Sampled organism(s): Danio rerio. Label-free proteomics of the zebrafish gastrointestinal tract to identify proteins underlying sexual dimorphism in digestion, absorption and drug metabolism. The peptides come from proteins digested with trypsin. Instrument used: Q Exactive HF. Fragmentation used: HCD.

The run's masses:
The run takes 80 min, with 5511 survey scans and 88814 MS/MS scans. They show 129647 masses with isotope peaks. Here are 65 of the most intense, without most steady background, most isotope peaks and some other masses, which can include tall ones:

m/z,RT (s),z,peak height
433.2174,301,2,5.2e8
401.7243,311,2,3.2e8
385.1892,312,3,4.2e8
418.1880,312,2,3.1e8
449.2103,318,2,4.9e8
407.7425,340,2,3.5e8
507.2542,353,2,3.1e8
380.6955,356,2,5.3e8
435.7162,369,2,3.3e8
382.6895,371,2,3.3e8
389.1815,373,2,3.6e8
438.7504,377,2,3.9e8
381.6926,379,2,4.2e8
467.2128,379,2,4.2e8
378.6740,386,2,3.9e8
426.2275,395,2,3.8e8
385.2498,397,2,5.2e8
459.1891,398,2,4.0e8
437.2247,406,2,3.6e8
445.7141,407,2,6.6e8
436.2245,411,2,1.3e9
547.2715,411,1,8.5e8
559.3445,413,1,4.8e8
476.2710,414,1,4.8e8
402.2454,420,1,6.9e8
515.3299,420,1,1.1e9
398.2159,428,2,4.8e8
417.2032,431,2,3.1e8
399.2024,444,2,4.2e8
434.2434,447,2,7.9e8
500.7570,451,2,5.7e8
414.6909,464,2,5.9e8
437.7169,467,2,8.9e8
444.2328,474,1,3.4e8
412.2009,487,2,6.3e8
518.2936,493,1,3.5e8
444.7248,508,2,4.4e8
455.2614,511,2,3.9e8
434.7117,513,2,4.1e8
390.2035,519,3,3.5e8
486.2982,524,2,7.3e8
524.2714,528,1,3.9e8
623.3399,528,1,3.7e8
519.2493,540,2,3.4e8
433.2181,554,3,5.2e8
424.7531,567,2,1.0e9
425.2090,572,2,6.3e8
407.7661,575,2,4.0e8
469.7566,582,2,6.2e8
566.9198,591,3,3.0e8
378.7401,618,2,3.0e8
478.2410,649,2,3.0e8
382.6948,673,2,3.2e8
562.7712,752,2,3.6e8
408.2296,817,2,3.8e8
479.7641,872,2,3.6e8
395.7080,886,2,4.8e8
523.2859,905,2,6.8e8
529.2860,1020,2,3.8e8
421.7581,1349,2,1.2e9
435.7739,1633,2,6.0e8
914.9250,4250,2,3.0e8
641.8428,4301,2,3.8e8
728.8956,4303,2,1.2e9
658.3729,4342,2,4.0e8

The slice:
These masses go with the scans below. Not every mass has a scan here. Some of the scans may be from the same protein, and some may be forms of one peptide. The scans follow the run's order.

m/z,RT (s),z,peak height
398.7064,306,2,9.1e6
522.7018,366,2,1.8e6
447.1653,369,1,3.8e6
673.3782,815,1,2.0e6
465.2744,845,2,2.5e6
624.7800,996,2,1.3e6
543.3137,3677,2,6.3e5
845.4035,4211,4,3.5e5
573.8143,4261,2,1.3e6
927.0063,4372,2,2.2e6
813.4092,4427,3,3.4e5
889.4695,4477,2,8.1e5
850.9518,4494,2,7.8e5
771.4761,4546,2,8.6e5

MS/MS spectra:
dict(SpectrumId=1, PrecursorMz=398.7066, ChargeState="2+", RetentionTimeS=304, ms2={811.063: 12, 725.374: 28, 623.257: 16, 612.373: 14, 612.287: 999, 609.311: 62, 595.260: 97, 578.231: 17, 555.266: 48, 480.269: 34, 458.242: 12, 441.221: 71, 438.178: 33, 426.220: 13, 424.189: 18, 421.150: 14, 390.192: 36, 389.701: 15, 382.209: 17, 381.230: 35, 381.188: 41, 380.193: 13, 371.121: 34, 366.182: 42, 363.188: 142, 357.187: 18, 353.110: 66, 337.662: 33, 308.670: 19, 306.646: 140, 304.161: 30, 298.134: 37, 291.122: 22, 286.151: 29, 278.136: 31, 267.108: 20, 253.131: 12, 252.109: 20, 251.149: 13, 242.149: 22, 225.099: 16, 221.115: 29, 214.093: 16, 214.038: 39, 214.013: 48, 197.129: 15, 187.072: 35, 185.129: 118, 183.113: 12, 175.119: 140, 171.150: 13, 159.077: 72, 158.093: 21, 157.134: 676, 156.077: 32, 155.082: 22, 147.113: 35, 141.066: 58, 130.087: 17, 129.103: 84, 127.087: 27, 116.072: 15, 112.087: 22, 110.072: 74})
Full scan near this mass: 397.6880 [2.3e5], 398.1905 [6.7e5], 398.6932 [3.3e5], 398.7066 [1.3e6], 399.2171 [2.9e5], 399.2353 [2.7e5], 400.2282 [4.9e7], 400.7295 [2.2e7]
Matches:
  AIGNHER: 99%
Source protein: Complement C1q-like protein 3 (LOC103910098, A0A8M3B7U7)
Ions assigned:
m/z 612.287: y5
m/z 157.134: a2
m/z 363.188: y6++
m/z 306.646: y5++
m/z 175.119: y1
m/z 185.129: b2
m/z 595.260: y5-NH3
m/z 110.072: imm H
m/z 441.221: y3
m/z 555.266: y4
m/z 298.134: y5-NH3++
m/z 390.192: parent-NH3++
m/z 278.136: y4++
m/z 304.161: y2
m/z 286.151: y2-H2O
m/z 725.374: y6
m/z 112.087: imm R-NH3
m/z 242.149: b3
m/z 158.093: y1-NH3
m/z 267.108: internal-HE
m/z 252.109: internal-NH
m/z 389.701: parent-H2O++

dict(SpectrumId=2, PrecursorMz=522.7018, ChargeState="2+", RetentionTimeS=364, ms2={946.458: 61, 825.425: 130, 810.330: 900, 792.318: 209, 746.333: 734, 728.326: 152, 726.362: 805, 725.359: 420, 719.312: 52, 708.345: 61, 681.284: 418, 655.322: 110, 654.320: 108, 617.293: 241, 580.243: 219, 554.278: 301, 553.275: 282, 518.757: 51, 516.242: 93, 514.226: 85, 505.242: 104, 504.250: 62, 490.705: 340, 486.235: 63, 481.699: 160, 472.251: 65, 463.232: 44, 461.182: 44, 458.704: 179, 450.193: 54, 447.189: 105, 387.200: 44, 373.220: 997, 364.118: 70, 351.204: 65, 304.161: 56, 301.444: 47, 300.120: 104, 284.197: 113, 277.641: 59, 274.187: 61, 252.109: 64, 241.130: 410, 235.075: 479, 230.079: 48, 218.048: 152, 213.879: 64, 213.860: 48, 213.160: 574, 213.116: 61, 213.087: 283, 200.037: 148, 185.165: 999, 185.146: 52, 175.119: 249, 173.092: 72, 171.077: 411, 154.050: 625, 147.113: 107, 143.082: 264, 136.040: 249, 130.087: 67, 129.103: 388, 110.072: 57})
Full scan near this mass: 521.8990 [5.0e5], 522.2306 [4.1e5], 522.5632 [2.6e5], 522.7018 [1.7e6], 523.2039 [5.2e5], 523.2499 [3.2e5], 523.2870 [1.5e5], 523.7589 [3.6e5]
Matches:
  SM(ox)ETEM(ox)ER: 99%
Source protein: Complement C1q-like protein 3 (LOC103910098, A0A8M3B7U7)
Ions assigned:
m/z 810.330: y6
m/z 746.333: y6-CH4SO
m/z 235.075: b2
m/z 681.284: y5
m/z 171.077: b2-CH4SO
m/z 490.705: parent-CH4SO++
m/z 175.119: y1
m/z 617.293: y5-CH4SO
m/z 580.243: y4
m/z 792.318: y6-H2O
m/z 300.120: b3-CH4SO
m/z 516.242: y4-CH4SO
m/z 364.118: b3
m/z 304.161: y2
m/z 387.200: y3-CH4SO

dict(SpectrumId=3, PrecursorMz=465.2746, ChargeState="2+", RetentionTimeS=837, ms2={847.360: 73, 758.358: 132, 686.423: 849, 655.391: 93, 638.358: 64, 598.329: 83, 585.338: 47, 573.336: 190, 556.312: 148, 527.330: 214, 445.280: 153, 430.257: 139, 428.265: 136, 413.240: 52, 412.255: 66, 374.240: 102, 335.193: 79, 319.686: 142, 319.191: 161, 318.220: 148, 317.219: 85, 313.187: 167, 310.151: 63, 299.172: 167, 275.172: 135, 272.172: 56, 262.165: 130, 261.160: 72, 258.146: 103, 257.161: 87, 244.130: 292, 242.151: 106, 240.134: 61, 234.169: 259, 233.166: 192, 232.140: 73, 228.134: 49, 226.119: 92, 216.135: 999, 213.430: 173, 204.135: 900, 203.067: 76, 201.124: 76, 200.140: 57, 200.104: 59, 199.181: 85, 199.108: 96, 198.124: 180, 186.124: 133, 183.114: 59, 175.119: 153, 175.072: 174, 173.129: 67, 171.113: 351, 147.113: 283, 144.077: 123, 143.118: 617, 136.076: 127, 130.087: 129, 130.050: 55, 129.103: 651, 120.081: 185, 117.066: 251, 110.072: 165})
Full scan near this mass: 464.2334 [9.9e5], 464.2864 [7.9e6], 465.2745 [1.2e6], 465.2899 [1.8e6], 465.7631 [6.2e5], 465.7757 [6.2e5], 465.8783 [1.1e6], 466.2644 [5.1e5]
Matches:
  EKVQAINK: 85%
  KQVEALNK: 5%
The fragments do not clearly separate these candidates.
Source protein: C-C motif chemokine (ccl20a.3, B3DGM0)
Ions assigned (top candidate):
m/z 129.103: y1-H2O
m/z 244.130: y2-NH3
m/z 147.113: y1
m/z 573.336: y5
m/z 445.280: y4
m/z 556.312: b5
m/z 130.087: y1-NH3
m/z 258.146: b2
m/z 374.240: y3
m/z 261.160: y2
m/z 240.134: b2-H2O

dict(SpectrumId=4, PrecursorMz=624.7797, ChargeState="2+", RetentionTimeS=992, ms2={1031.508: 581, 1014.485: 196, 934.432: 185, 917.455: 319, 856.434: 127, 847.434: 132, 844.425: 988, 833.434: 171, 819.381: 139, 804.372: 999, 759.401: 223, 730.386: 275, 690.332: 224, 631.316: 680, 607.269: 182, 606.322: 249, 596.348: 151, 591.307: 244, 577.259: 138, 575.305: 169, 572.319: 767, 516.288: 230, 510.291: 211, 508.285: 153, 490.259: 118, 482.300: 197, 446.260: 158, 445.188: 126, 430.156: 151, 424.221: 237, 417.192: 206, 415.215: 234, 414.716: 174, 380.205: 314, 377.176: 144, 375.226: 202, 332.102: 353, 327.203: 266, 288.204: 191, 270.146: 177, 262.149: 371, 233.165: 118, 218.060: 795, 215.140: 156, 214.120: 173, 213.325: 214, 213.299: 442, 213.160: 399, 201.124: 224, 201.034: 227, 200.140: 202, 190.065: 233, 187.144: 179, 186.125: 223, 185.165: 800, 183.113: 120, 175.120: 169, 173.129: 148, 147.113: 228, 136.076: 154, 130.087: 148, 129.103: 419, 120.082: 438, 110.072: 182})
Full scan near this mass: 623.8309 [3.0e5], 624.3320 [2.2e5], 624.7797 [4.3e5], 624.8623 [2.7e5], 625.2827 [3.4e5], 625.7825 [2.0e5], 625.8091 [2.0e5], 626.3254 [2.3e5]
Matches:
  (cam)-C(cam)NINDEALDK: 90%
Source protein: Uncharacterized protein isoform X1 (si:dkey-58f10.7, A0A8M2BCN1)
Ions assigned:
m/z 804.372: y7
m/z 218.060: b1
m/z 1031.508: y9
m/z 129.103: y1-H2O
m/z 332.102: b2
m/z 917.455: y8
m/z 190.065: a1
m/z 147.113: y1
m/z 690.332: y6
m/z 417.192: a3
m/z 375.226: y3
m/z 1014.485: y9-NH3
m/z 575.305: y5
m/z 446.260: y4
m/z 430.156: internal-NDEA
m/z 130.087: y1-NH3
m/z 445.188: b3

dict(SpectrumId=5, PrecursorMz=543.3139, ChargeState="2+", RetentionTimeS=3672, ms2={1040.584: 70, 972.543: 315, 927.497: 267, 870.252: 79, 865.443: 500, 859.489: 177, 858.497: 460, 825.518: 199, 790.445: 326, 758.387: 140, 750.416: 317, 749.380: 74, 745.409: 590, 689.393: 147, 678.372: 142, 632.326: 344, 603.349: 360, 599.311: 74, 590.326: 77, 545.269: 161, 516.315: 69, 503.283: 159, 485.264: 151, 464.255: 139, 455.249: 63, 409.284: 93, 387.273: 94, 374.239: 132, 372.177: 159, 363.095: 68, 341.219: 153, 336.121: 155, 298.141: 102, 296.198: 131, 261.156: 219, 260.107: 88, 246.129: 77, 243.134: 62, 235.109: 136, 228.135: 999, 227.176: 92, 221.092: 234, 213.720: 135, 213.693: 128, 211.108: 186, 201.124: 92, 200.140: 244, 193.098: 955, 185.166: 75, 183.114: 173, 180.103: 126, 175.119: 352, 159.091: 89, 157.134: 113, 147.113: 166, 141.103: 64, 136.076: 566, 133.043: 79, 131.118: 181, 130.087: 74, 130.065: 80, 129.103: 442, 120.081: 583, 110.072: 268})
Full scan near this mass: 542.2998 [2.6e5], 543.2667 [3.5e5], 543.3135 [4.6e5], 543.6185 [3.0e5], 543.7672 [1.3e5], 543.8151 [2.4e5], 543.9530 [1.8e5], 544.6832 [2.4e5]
Matches:
  INILEEINK: 99%
Source protein: Complement C1q-like protein 3 (LOC103910098, A0A8M3B7U7)
Ions assigned:
m/z 228.135: b2
m/z 745.409: y6
m/z 858.497: y7
m/z 129.103: y1-H2O
m/z 632.326: y5
m/z 972.543: y8
m/z 200.140: a2
m/z 261.156: y2
m/z 211.108: b2-NH3
m/z 147.113: y1
m/z 503.283: y4
m/z 372.177: internal-LEE
m/z 341.219: b3
m/z 485.264: internal-ILEE
m/z 374.239: y3
m/z 130.087: y1-NH3

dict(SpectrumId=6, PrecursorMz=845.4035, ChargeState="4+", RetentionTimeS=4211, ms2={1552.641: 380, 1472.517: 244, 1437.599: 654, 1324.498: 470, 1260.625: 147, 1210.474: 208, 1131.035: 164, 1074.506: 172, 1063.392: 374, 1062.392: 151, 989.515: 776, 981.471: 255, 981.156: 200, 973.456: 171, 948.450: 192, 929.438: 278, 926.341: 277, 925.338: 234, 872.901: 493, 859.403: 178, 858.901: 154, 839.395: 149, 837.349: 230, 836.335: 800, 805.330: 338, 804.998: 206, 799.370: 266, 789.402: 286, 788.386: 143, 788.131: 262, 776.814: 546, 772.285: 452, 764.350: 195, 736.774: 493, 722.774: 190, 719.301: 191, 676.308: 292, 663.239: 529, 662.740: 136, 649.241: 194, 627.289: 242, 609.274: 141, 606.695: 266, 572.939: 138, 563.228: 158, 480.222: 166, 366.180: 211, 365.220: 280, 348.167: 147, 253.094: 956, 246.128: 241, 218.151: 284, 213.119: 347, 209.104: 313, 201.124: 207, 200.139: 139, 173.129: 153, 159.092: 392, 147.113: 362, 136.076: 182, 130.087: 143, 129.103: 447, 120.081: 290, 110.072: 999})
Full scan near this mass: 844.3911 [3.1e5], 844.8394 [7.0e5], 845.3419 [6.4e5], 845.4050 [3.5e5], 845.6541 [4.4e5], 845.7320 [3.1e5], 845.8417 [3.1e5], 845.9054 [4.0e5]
Matches:
  NDQHIVSTHGHQADGFISSSN(deam)GVSLLLDEGDK: 80%
  NDQHIVSTHGHQADGFISSSNGVSLLLDEGDK picked at isotope +1: 5%
The extra dalton could be deamidation or an isotope peak.
Source protein: Complement C1q-like protein 3 (LOC103910098, A0A8M3B7U7)
Ions assigned (top candidate):
m/z 110.072: imm H
m/z 989.515: y9
m/z 872.901: b16++
m/z 129.103: y1-H2O
m/z 147.113: y1
m/z 676.308: y6
m/z 120.081: imm F
m/z 789.402: y7
m/z 929.438: b17++
m/z 799.370: b15++
m/z 788.131: y30++++
m/z 764.350: b22+++
m/z 563.228: y5
m/z 1260.625: y12
m/z 130.087: y1-NH3
m/z 788.386: y30++++ 13C

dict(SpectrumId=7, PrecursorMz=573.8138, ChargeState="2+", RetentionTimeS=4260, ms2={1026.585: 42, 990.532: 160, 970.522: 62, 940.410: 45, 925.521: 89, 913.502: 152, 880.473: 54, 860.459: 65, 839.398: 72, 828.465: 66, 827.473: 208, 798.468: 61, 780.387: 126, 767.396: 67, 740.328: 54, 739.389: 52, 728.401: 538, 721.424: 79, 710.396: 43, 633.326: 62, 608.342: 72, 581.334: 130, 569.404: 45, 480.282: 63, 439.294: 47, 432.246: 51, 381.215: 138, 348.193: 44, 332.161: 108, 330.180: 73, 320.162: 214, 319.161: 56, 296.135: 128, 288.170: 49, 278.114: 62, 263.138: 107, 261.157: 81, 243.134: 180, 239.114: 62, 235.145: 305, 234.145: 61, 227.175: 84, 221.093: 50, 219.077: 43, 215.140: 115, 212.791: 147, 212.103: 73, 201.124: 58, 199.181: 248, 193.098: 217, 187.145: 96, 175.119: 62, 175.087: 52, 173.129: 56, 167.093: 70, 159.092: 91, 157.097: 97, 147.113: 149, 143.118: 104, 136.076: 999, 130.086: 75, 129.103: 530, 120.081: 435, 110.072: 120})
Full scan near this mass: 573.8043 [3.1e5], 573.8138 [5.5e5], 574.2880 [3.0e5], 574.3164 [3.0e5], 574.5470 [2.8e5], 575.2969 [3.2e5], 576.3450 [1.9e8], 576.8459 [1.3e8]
Matches:
  GVYVFTVFSK: 99%
Source protein: Complement C1q-like protein 3 (LOC103910098, A0A8M3B7U7)
Ions assigned:
m/z 136.076: imm Y
m/z 728.401: y6
m/z 129.103: a2
m/z 120.081: imm F
m/z 235.145: internal-VY-CO
m/z 320.162: b3
m/z 827.473: y7
m/z 990.532: y8
m/z 147.113: y1
m/z 381.215: y3
m/z 581.334: y5
m/z 263.138: internal-VY
m/z 157.097: b2
m/z 130.086: y1-NH3
m/z 330.180: internal-VFT-H2O
m/z 480.282: y4
m/z 234.145: y2
m/z 201.124: internal-TV
m/z 173.129: internal-TV-CO
m/z 348.193: internal-VFT
m/z 710.396: y6-H2O

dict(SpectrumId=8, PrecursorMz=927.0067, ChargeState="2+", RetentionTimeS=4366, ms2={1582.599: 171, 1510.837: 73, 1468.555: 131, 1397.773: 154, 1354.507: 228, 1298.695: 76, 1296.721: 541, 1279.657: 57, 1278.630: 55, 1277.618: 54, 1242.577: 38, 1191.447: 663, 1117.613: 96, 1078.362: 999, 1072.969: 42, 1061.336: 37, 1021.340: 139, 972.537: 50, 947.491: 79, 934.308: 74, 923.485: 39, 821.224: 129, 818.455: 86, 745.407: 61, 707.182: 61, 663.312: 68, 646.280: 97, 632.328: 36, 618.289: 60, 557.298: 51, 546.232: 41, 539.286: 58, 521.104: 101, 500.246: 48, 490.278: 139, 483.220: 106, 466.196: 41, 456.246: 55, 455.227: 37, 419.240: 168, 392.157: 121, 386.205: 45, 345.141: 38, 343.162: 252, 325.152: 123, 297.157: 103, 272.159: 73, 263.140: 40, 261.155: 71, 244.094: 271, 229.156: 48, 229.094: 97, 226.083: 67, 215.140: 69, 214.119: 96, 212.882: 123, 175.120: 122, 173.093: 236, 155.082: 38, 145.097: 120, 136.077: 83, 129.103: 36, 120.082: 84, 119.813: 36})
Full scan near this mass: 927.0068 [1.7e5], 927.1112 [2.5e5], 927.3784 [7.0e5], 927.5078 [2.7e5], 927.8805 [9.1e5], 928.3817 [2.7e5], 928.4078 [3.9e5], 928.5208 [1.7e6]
Compared with scan 5, the neutral mass is about 767.39 Da heavier. The peaks in common include that scan's y2, y5, y6 and y8.
Matches:
  ENVLTPNINILEEINK: 99%
Source protein: Complement C1q-like protein 3 (LOC103910098, A0A8M3B7U7)
Ions assigned:
m/z 1296.721: y11
m/z 244.094: b2
m/z 343.162: b3
m/z 1397.773: y12
m/z 325.152: b3-H2O
m/z 1510.837: y13
m/z 261.155: y2
m/z 226.083: b2-H2O
m/z 745.407: y6
m/z 539.286: b5-H2O
m/z 456.246: b4
m/z 557.298: b5
m/z 972.537: y8
m/z 129.103: y1-H2O
m/z 632.328: y5

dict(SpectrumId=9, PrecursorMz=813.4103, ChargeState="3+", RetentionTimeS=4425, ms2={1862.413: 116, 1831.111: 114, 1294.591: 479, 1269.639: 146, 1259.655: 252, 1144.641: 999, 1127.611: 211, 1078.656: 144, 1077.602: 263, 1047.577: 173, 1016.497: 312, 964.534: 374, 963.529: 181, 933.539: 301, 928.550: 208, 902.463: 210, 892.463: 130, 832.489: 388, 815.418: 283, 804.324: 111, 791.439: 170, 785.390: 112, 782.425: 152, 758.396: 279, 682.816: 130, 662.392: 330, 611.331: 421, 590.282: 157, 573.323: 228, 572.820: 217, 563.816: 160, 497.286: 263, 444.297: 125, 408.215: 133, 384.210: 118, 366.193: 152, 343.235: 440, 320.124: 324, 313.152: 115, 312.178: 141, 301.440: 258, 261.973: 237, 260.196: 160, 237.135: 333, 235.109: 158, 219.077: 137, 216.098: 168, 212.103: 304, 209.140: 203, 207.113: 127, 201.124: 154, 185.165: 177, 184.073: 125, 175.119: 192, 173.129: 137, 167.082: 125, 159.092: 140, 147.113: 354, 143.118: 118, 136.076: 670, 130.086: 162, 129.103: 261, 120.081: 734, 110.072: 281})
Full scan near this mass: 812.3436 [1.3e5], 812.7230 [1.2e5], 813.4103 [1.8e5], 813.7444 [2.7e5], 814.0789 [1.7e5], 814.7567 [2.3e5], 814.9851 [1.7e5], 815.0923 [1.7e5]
Matches:
  HVFLNFGSNYDPNTGIFTAPVK: 99%
Source protein: Complement C1q-like protein 3 (LOC103910098, A0A8M3B7U7)
Ions assigned:
m/z 1144.641: y11
m/z 120.081: imm F
m/z 136.076: imm Y
m/z 1294.591: b11
m/z 343.235: y3
m/z 611.331: b5
m/z 832.489: y8
m/z 147.113: y1
m/z 237.135: b2
m/z 662.392: y6
m/z 1016.497: b9
m/z 212.103: internal-PN
m/z 933.539: y9
m/z 815.418: b7
m/z 110.072: imm H
m/z 758.396: b6
m/z 497.286: b4
m/z 129.103: y1-H2O
m/z 1259.655: y12
m/z 573.323: y11++ 13C
m/z 572.820: y11++
m/z 1127.611: y11-NH3
m/z 902.463: b8
m/z 209.140: a2
m/z 1047.577: y10
m/z 216.098: internal-NT
m/z 130.086: y1-NH3
m/z 563.816: y11-H2O++
m/z 590.282: b10++
m/z 366.193: b3-H2O
m/z 408.215: b7++
m/z 384.210: b3
m/z 313.152: internal-PNT

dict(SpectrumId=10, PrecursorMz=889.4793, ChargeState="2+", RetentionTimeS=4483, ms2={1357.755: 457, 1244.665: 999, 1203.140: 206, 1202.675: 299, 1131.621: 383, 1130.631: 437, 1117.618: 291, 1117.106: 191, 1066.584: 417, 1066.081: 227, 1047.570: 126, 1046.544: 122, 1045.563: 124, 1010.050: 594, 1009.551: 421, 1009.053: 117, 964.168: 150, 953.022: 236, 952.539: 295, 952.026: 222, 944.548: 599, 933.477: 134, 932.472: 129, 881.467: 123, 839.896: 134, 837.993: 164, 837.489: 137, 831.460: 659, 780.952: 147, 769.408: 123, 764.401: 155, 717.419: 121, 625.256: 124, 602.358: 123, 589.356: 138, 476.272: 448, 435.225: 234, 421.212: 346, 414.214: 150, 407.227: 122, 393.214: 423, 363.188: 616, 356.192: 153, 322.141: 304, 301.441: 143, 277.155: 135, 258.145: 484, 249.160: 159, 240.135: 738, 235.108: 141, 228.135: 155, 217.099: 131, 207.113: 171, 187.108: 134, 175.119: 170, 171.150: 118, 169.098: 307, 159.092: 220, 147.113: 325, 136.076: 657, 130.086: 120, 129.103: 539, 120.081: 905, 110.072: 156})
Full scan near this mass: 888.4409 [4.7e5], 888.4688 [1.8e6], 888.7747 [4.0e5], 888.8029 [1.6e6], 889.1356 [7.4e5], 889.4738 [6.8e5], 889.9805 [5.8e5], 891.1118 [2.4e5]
Matches:
  VSAYINWINQIISEK: 99%
Source protein: pancreatic elastase (cela1.2, A0A8M1P7N7)
Ions assigned:
m/z 1244.665: y10
m/z 240.135: b3-H2O
m/z 831.460: y7
m/z 136.076: imm Y
m/z 363.188: y3
m/z 944.548: y8
m/z 129.103: y1-H2O
m/z 258.145: b3
m/z 1357.755: y11
m/z 476.272: y4
m/z 1130.631: y9
m/z 393.214: a4
m/z 421.212: b4
m/z 147.113: y1
m/z 169.098: b2-H2O
m/z 322.141: internal-SAY
m/z 435.225: internal-SAYI
m/z 159.092: imm W
m/z 207.113: internal-AY-CO
m/z 249.160: internal-YI-CO
m/z 228.135: internal-IN
m/z 356.192: internal-INQ
m/z 414.214: internal-INW
m/z 235.108: internal-AY
m/z 589.356: y5
m/z 277.155: internal-YI
m/z 187.108: b2
m/z 407.227: y7-H2O++
m/z 717.419: y6
m/z 130.086: y1-NH3

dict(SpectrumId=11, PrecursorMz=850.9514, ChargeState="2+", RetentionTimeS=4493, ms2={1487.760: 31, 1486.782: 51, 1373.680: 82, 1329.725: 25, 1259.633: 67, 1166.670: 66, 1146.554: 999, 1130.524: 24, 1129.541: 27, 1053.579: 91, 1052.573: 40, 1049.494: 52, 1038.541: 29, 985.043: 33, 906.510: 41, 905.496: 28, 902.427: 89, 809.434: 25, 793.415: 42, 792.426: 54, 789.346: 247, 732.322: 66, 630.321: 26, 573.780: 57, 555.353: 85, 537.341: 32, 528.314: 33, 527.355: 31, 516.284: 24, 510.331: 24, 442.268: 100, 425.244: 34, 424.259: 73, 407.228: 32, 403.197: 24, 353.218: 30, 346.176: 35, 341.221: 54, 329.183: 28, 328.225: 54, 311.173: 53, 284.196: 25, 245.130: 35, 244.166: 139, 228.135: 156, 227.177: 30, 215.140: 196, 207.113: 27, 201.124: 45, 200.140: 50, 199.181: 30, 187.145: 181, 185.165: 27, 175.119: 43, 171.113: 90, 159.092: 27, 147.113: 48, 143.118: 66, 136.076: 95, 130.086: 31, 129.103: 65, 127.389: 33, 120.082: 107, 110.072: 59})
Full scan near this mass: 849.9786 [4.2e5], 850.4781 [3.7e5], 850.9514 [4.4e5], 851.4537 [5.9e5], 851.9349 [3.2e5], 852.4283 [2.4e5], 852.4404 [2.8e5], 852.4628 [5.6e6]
Matches:
  TILNLPFIGPC(cam)WNR: 99%
Source protein: Uncharacterized protein isoform X1 (si:dkey-58f10.7, A0A8M2BCN1)
Ions assigned:
m/z 1146.554: y9
m/z 789.346: y6
m/z 215.140: b2
m/z 187.145: a2
m/z 228.135: internal-LN
m/z 120.082: imm F
m/z 442.268: b4
m/z 171.113: internal-IG
m/z 902.427: y7
m/z 555.353: b5
m/z 1373.680: y11
m/z 424.259: b4-H2O
m/z 1259.633: y10
m/z 143.118: internal-IG-CO
m/z 732.322: y5
m/z 573.780: y9++
m/z 341.221: internal-ILN
m/z 328.225: b3
m/z 1049.494: y8
m/z 1486.782: y12
m/z 200.140: internal-LN-CO
m/z 175.119: y1
m/z 245.130: internal-PF
m/z 425.244: b4-NH3
m/z 537.341: b5-H2O
m/z 527.355: a5
m/z 227.177: internal-IL
m/z 199.181: internal-IL-CO
m/z 159.092: imm W
m/z 1129.541: y9-NH3
m/z 630.321: y10++

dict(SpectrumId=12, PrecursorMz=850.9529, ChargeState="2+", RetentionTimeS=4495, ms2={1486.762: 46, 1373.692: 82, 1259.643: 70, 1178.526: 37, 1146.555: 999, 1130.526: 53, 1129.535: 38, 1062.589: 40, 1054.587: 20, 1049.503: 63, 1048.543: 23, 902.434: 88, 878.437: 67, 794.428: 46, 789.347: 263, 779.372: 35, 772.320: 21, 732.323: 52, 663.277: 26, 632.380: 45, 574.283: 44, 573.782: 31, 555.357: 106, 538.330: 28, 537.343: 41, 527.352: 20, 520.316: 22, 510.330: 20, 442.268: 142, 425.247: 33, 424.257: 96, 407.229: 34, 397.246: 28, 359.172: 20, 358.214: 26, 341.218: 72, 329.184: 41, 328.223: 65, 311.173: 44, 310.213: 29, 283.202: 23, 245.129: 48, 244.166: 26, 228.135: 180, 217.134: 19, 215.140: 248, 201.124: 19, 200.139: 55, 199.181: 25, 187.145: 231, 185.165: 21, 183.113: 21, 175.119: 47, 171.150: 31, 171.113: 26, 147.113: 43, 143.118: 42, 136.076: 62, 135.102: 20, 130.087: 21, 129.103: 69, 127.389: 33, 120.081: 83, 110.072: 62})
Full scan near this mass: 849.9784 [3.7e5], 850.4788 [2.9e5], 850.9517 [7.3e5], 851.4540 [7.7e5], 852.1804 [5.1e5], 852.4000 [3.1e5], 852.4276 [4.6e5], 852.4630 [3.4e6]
The same precursor as scan 11 and at about the same time. Recurring here: that scan's y6, y7, y8, y9, y9++, y10, y11 and y12.
Matches:
  TILNLPFIGPC(cam)WNR: 99%
Source protein: Uncharacterized protein isoform X1 (si:dkey-58f10.7, A0A8M2BCN1)
Ions assigned:
m/z 1146.555: y9
m/z 789.347: y6
m/z 215.140: b2
m/z 187.145: a2
m/z 228.135: internal-LN
m/z 442.268: b4
m/z 555.357: b5
m/z 424.257: b4-H2O
m/z 902.434: y7
m/z 120.081: imm F
m/z 1373.692: y11
m/z 341.218: internal-ILN
m/z 1259.643: y10
m/z 328.223: b3
m/z 1049.503: y8
m/z 200.139: internal-LN-CO
m/z 732.323: y5
m/z 245.129: internal-PF
m/z 175.119: y1
m/z 1486.762: y12
m/z 143.118: internal-IG-CO
m/z 537.343: b5-H2O
m/z 1129.535: y9-NH3
m/z 425.247: b4-NH3
m/z 573.782: y9++
m/z 310.213: b3-H2O
m/z 538.330: b5-NH3
m/z 358.214: internal-LPF
m/z 171.113: internal-IG
m/z 772.320: y6-NH3
m/z 217.134: internal-PF-CO

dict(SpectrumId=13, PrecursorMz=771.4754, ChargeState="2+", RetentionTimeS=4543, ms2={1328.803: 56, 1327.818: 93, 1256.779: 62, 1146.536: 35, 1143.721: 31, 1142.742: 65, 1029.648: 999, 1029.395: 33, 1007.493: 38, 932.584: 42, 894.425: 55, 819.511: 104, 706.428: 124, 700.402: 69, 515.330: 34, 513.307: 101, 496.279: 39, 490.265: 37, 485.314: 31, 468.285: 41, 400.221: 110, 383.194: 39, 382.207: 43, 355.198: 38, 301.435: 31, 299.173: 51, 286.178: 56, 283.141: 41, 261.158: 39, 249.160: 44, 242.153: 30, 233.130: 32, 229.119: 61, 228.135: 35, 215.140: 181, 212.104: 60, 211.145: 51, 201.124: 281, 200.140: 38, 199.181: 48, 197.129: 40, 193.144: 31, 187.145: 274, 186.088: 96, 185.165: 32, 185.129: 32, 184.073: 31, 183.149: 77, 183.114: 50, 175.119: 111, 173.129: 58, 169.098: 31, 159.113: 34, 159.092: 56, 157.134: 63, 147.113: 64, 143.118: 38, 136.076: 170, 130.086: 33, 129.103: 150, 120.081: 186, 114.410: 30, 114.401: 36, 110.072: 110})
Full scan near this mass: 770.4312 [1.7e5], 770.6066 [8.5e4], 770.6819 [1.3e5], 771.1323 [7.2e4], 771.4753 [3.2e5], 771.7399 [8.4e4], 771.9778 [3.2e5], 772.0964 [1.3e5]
Matches:
  TIANLPIIGTFLIR: 99%
Source protein: Uncharacterized protein isoform X1 (si:dkey-58f10.7, A0A8M2BCN1)
Ions assigned:
m/z 1029.648: y9
m/z 187.145: a2
m/z 120.081: imm F
m/z 215.140: b2
m/z 706.428: y6
m/z 175.119: y1
m/z 400.221: b4
m/z 819.511: y7
m/z 513.307: b5
m/z 186.088: internal-AN
m/z 1327.818: y12
m/z 183.149: internal-LP-CO
m/z 1142.742: y10
m/z 157.134: internal-IA-CO
m/z 1256.779: y11
m/z 286.178: b3
m/z 299.173: internal-IAN
m/z 211.145: internal-LP
m/z 382.207: b4-H2O
m/z 197.129: b2-H2O
m/z 496.279: b5-NH3
m/z 383.194: b4-NH3
m/z 200.140: internal-NL-CO
m/z 228.135: internal-NL
m/z 515.330: y9++
m/z 185.129: internal-IA
m/z 485.314: a5

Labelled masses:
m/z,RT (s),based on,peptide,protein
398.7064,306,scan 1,AIGNHER,Complement C1q-like protein 3 (A0A8M3B7U7)
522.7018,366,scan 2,SM(ox)ETEM(ox)ER,Complement C1q-like protein 3 (A0A8M3B7U7)
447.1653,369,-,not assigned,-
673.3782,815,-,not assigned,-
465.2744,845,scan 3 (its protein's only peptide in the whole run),EKVQAINK,ccl20a.3 (rests on one peptide)
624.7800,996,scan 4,(cam)-C(cam)NINDEALDK,si:dkey-58f10.7
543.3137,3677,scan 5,INILEEINK,Complement C1q-like protein 3 (A0A8M3B7U7)
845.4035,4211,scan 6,NDQHIVSTHGHQADGFISSSN(deam)GVSLLLDEGDK (uncertain),Complement C1q-like protein 3 (A0A8M3B7U7)
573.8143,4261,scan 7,GVYVFTVFSK,Complement C1q-like protein 3 (A0A8M3B7U7)
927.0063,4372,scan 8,ENVLTPNINILEEINK,Complement C1q-like protein 3 (A0A8M3B7U7)
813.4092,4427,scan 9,HVFLNFGSNYDPNTGIFTAPVK,Complement C1q-like protein 3 (A0A8M3B7U7)
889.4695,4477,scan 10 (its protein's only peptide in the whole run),VSAYINWINQIISEK,cela1.2 (rests on one peptide)
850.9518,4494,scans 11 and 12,TILNLPFIGPC(cam)WNR,si:dkey-58f10.7
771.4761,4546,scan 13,TIANLPIIGTFLIR,si:dkey-58f10.7

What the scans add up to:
- Scans 1, 2, 5, 6, 7, 8 and 9: 7 peptides of Complement C1q-like protein 3 (LOC103910098, A0A8M3B7U7). These scans cover residues 18-33, 43-50, 89-127 and 136-167 of its 197 residues.
- Scans 4, 11, 12 and 13: 3 peptides of Uncharacterized protein isoform X1 (si:dkey-58f10.7, A0A8M2BCN1). These scans cover residues 122-131, 140-153 and 224-237 of its 273 residues.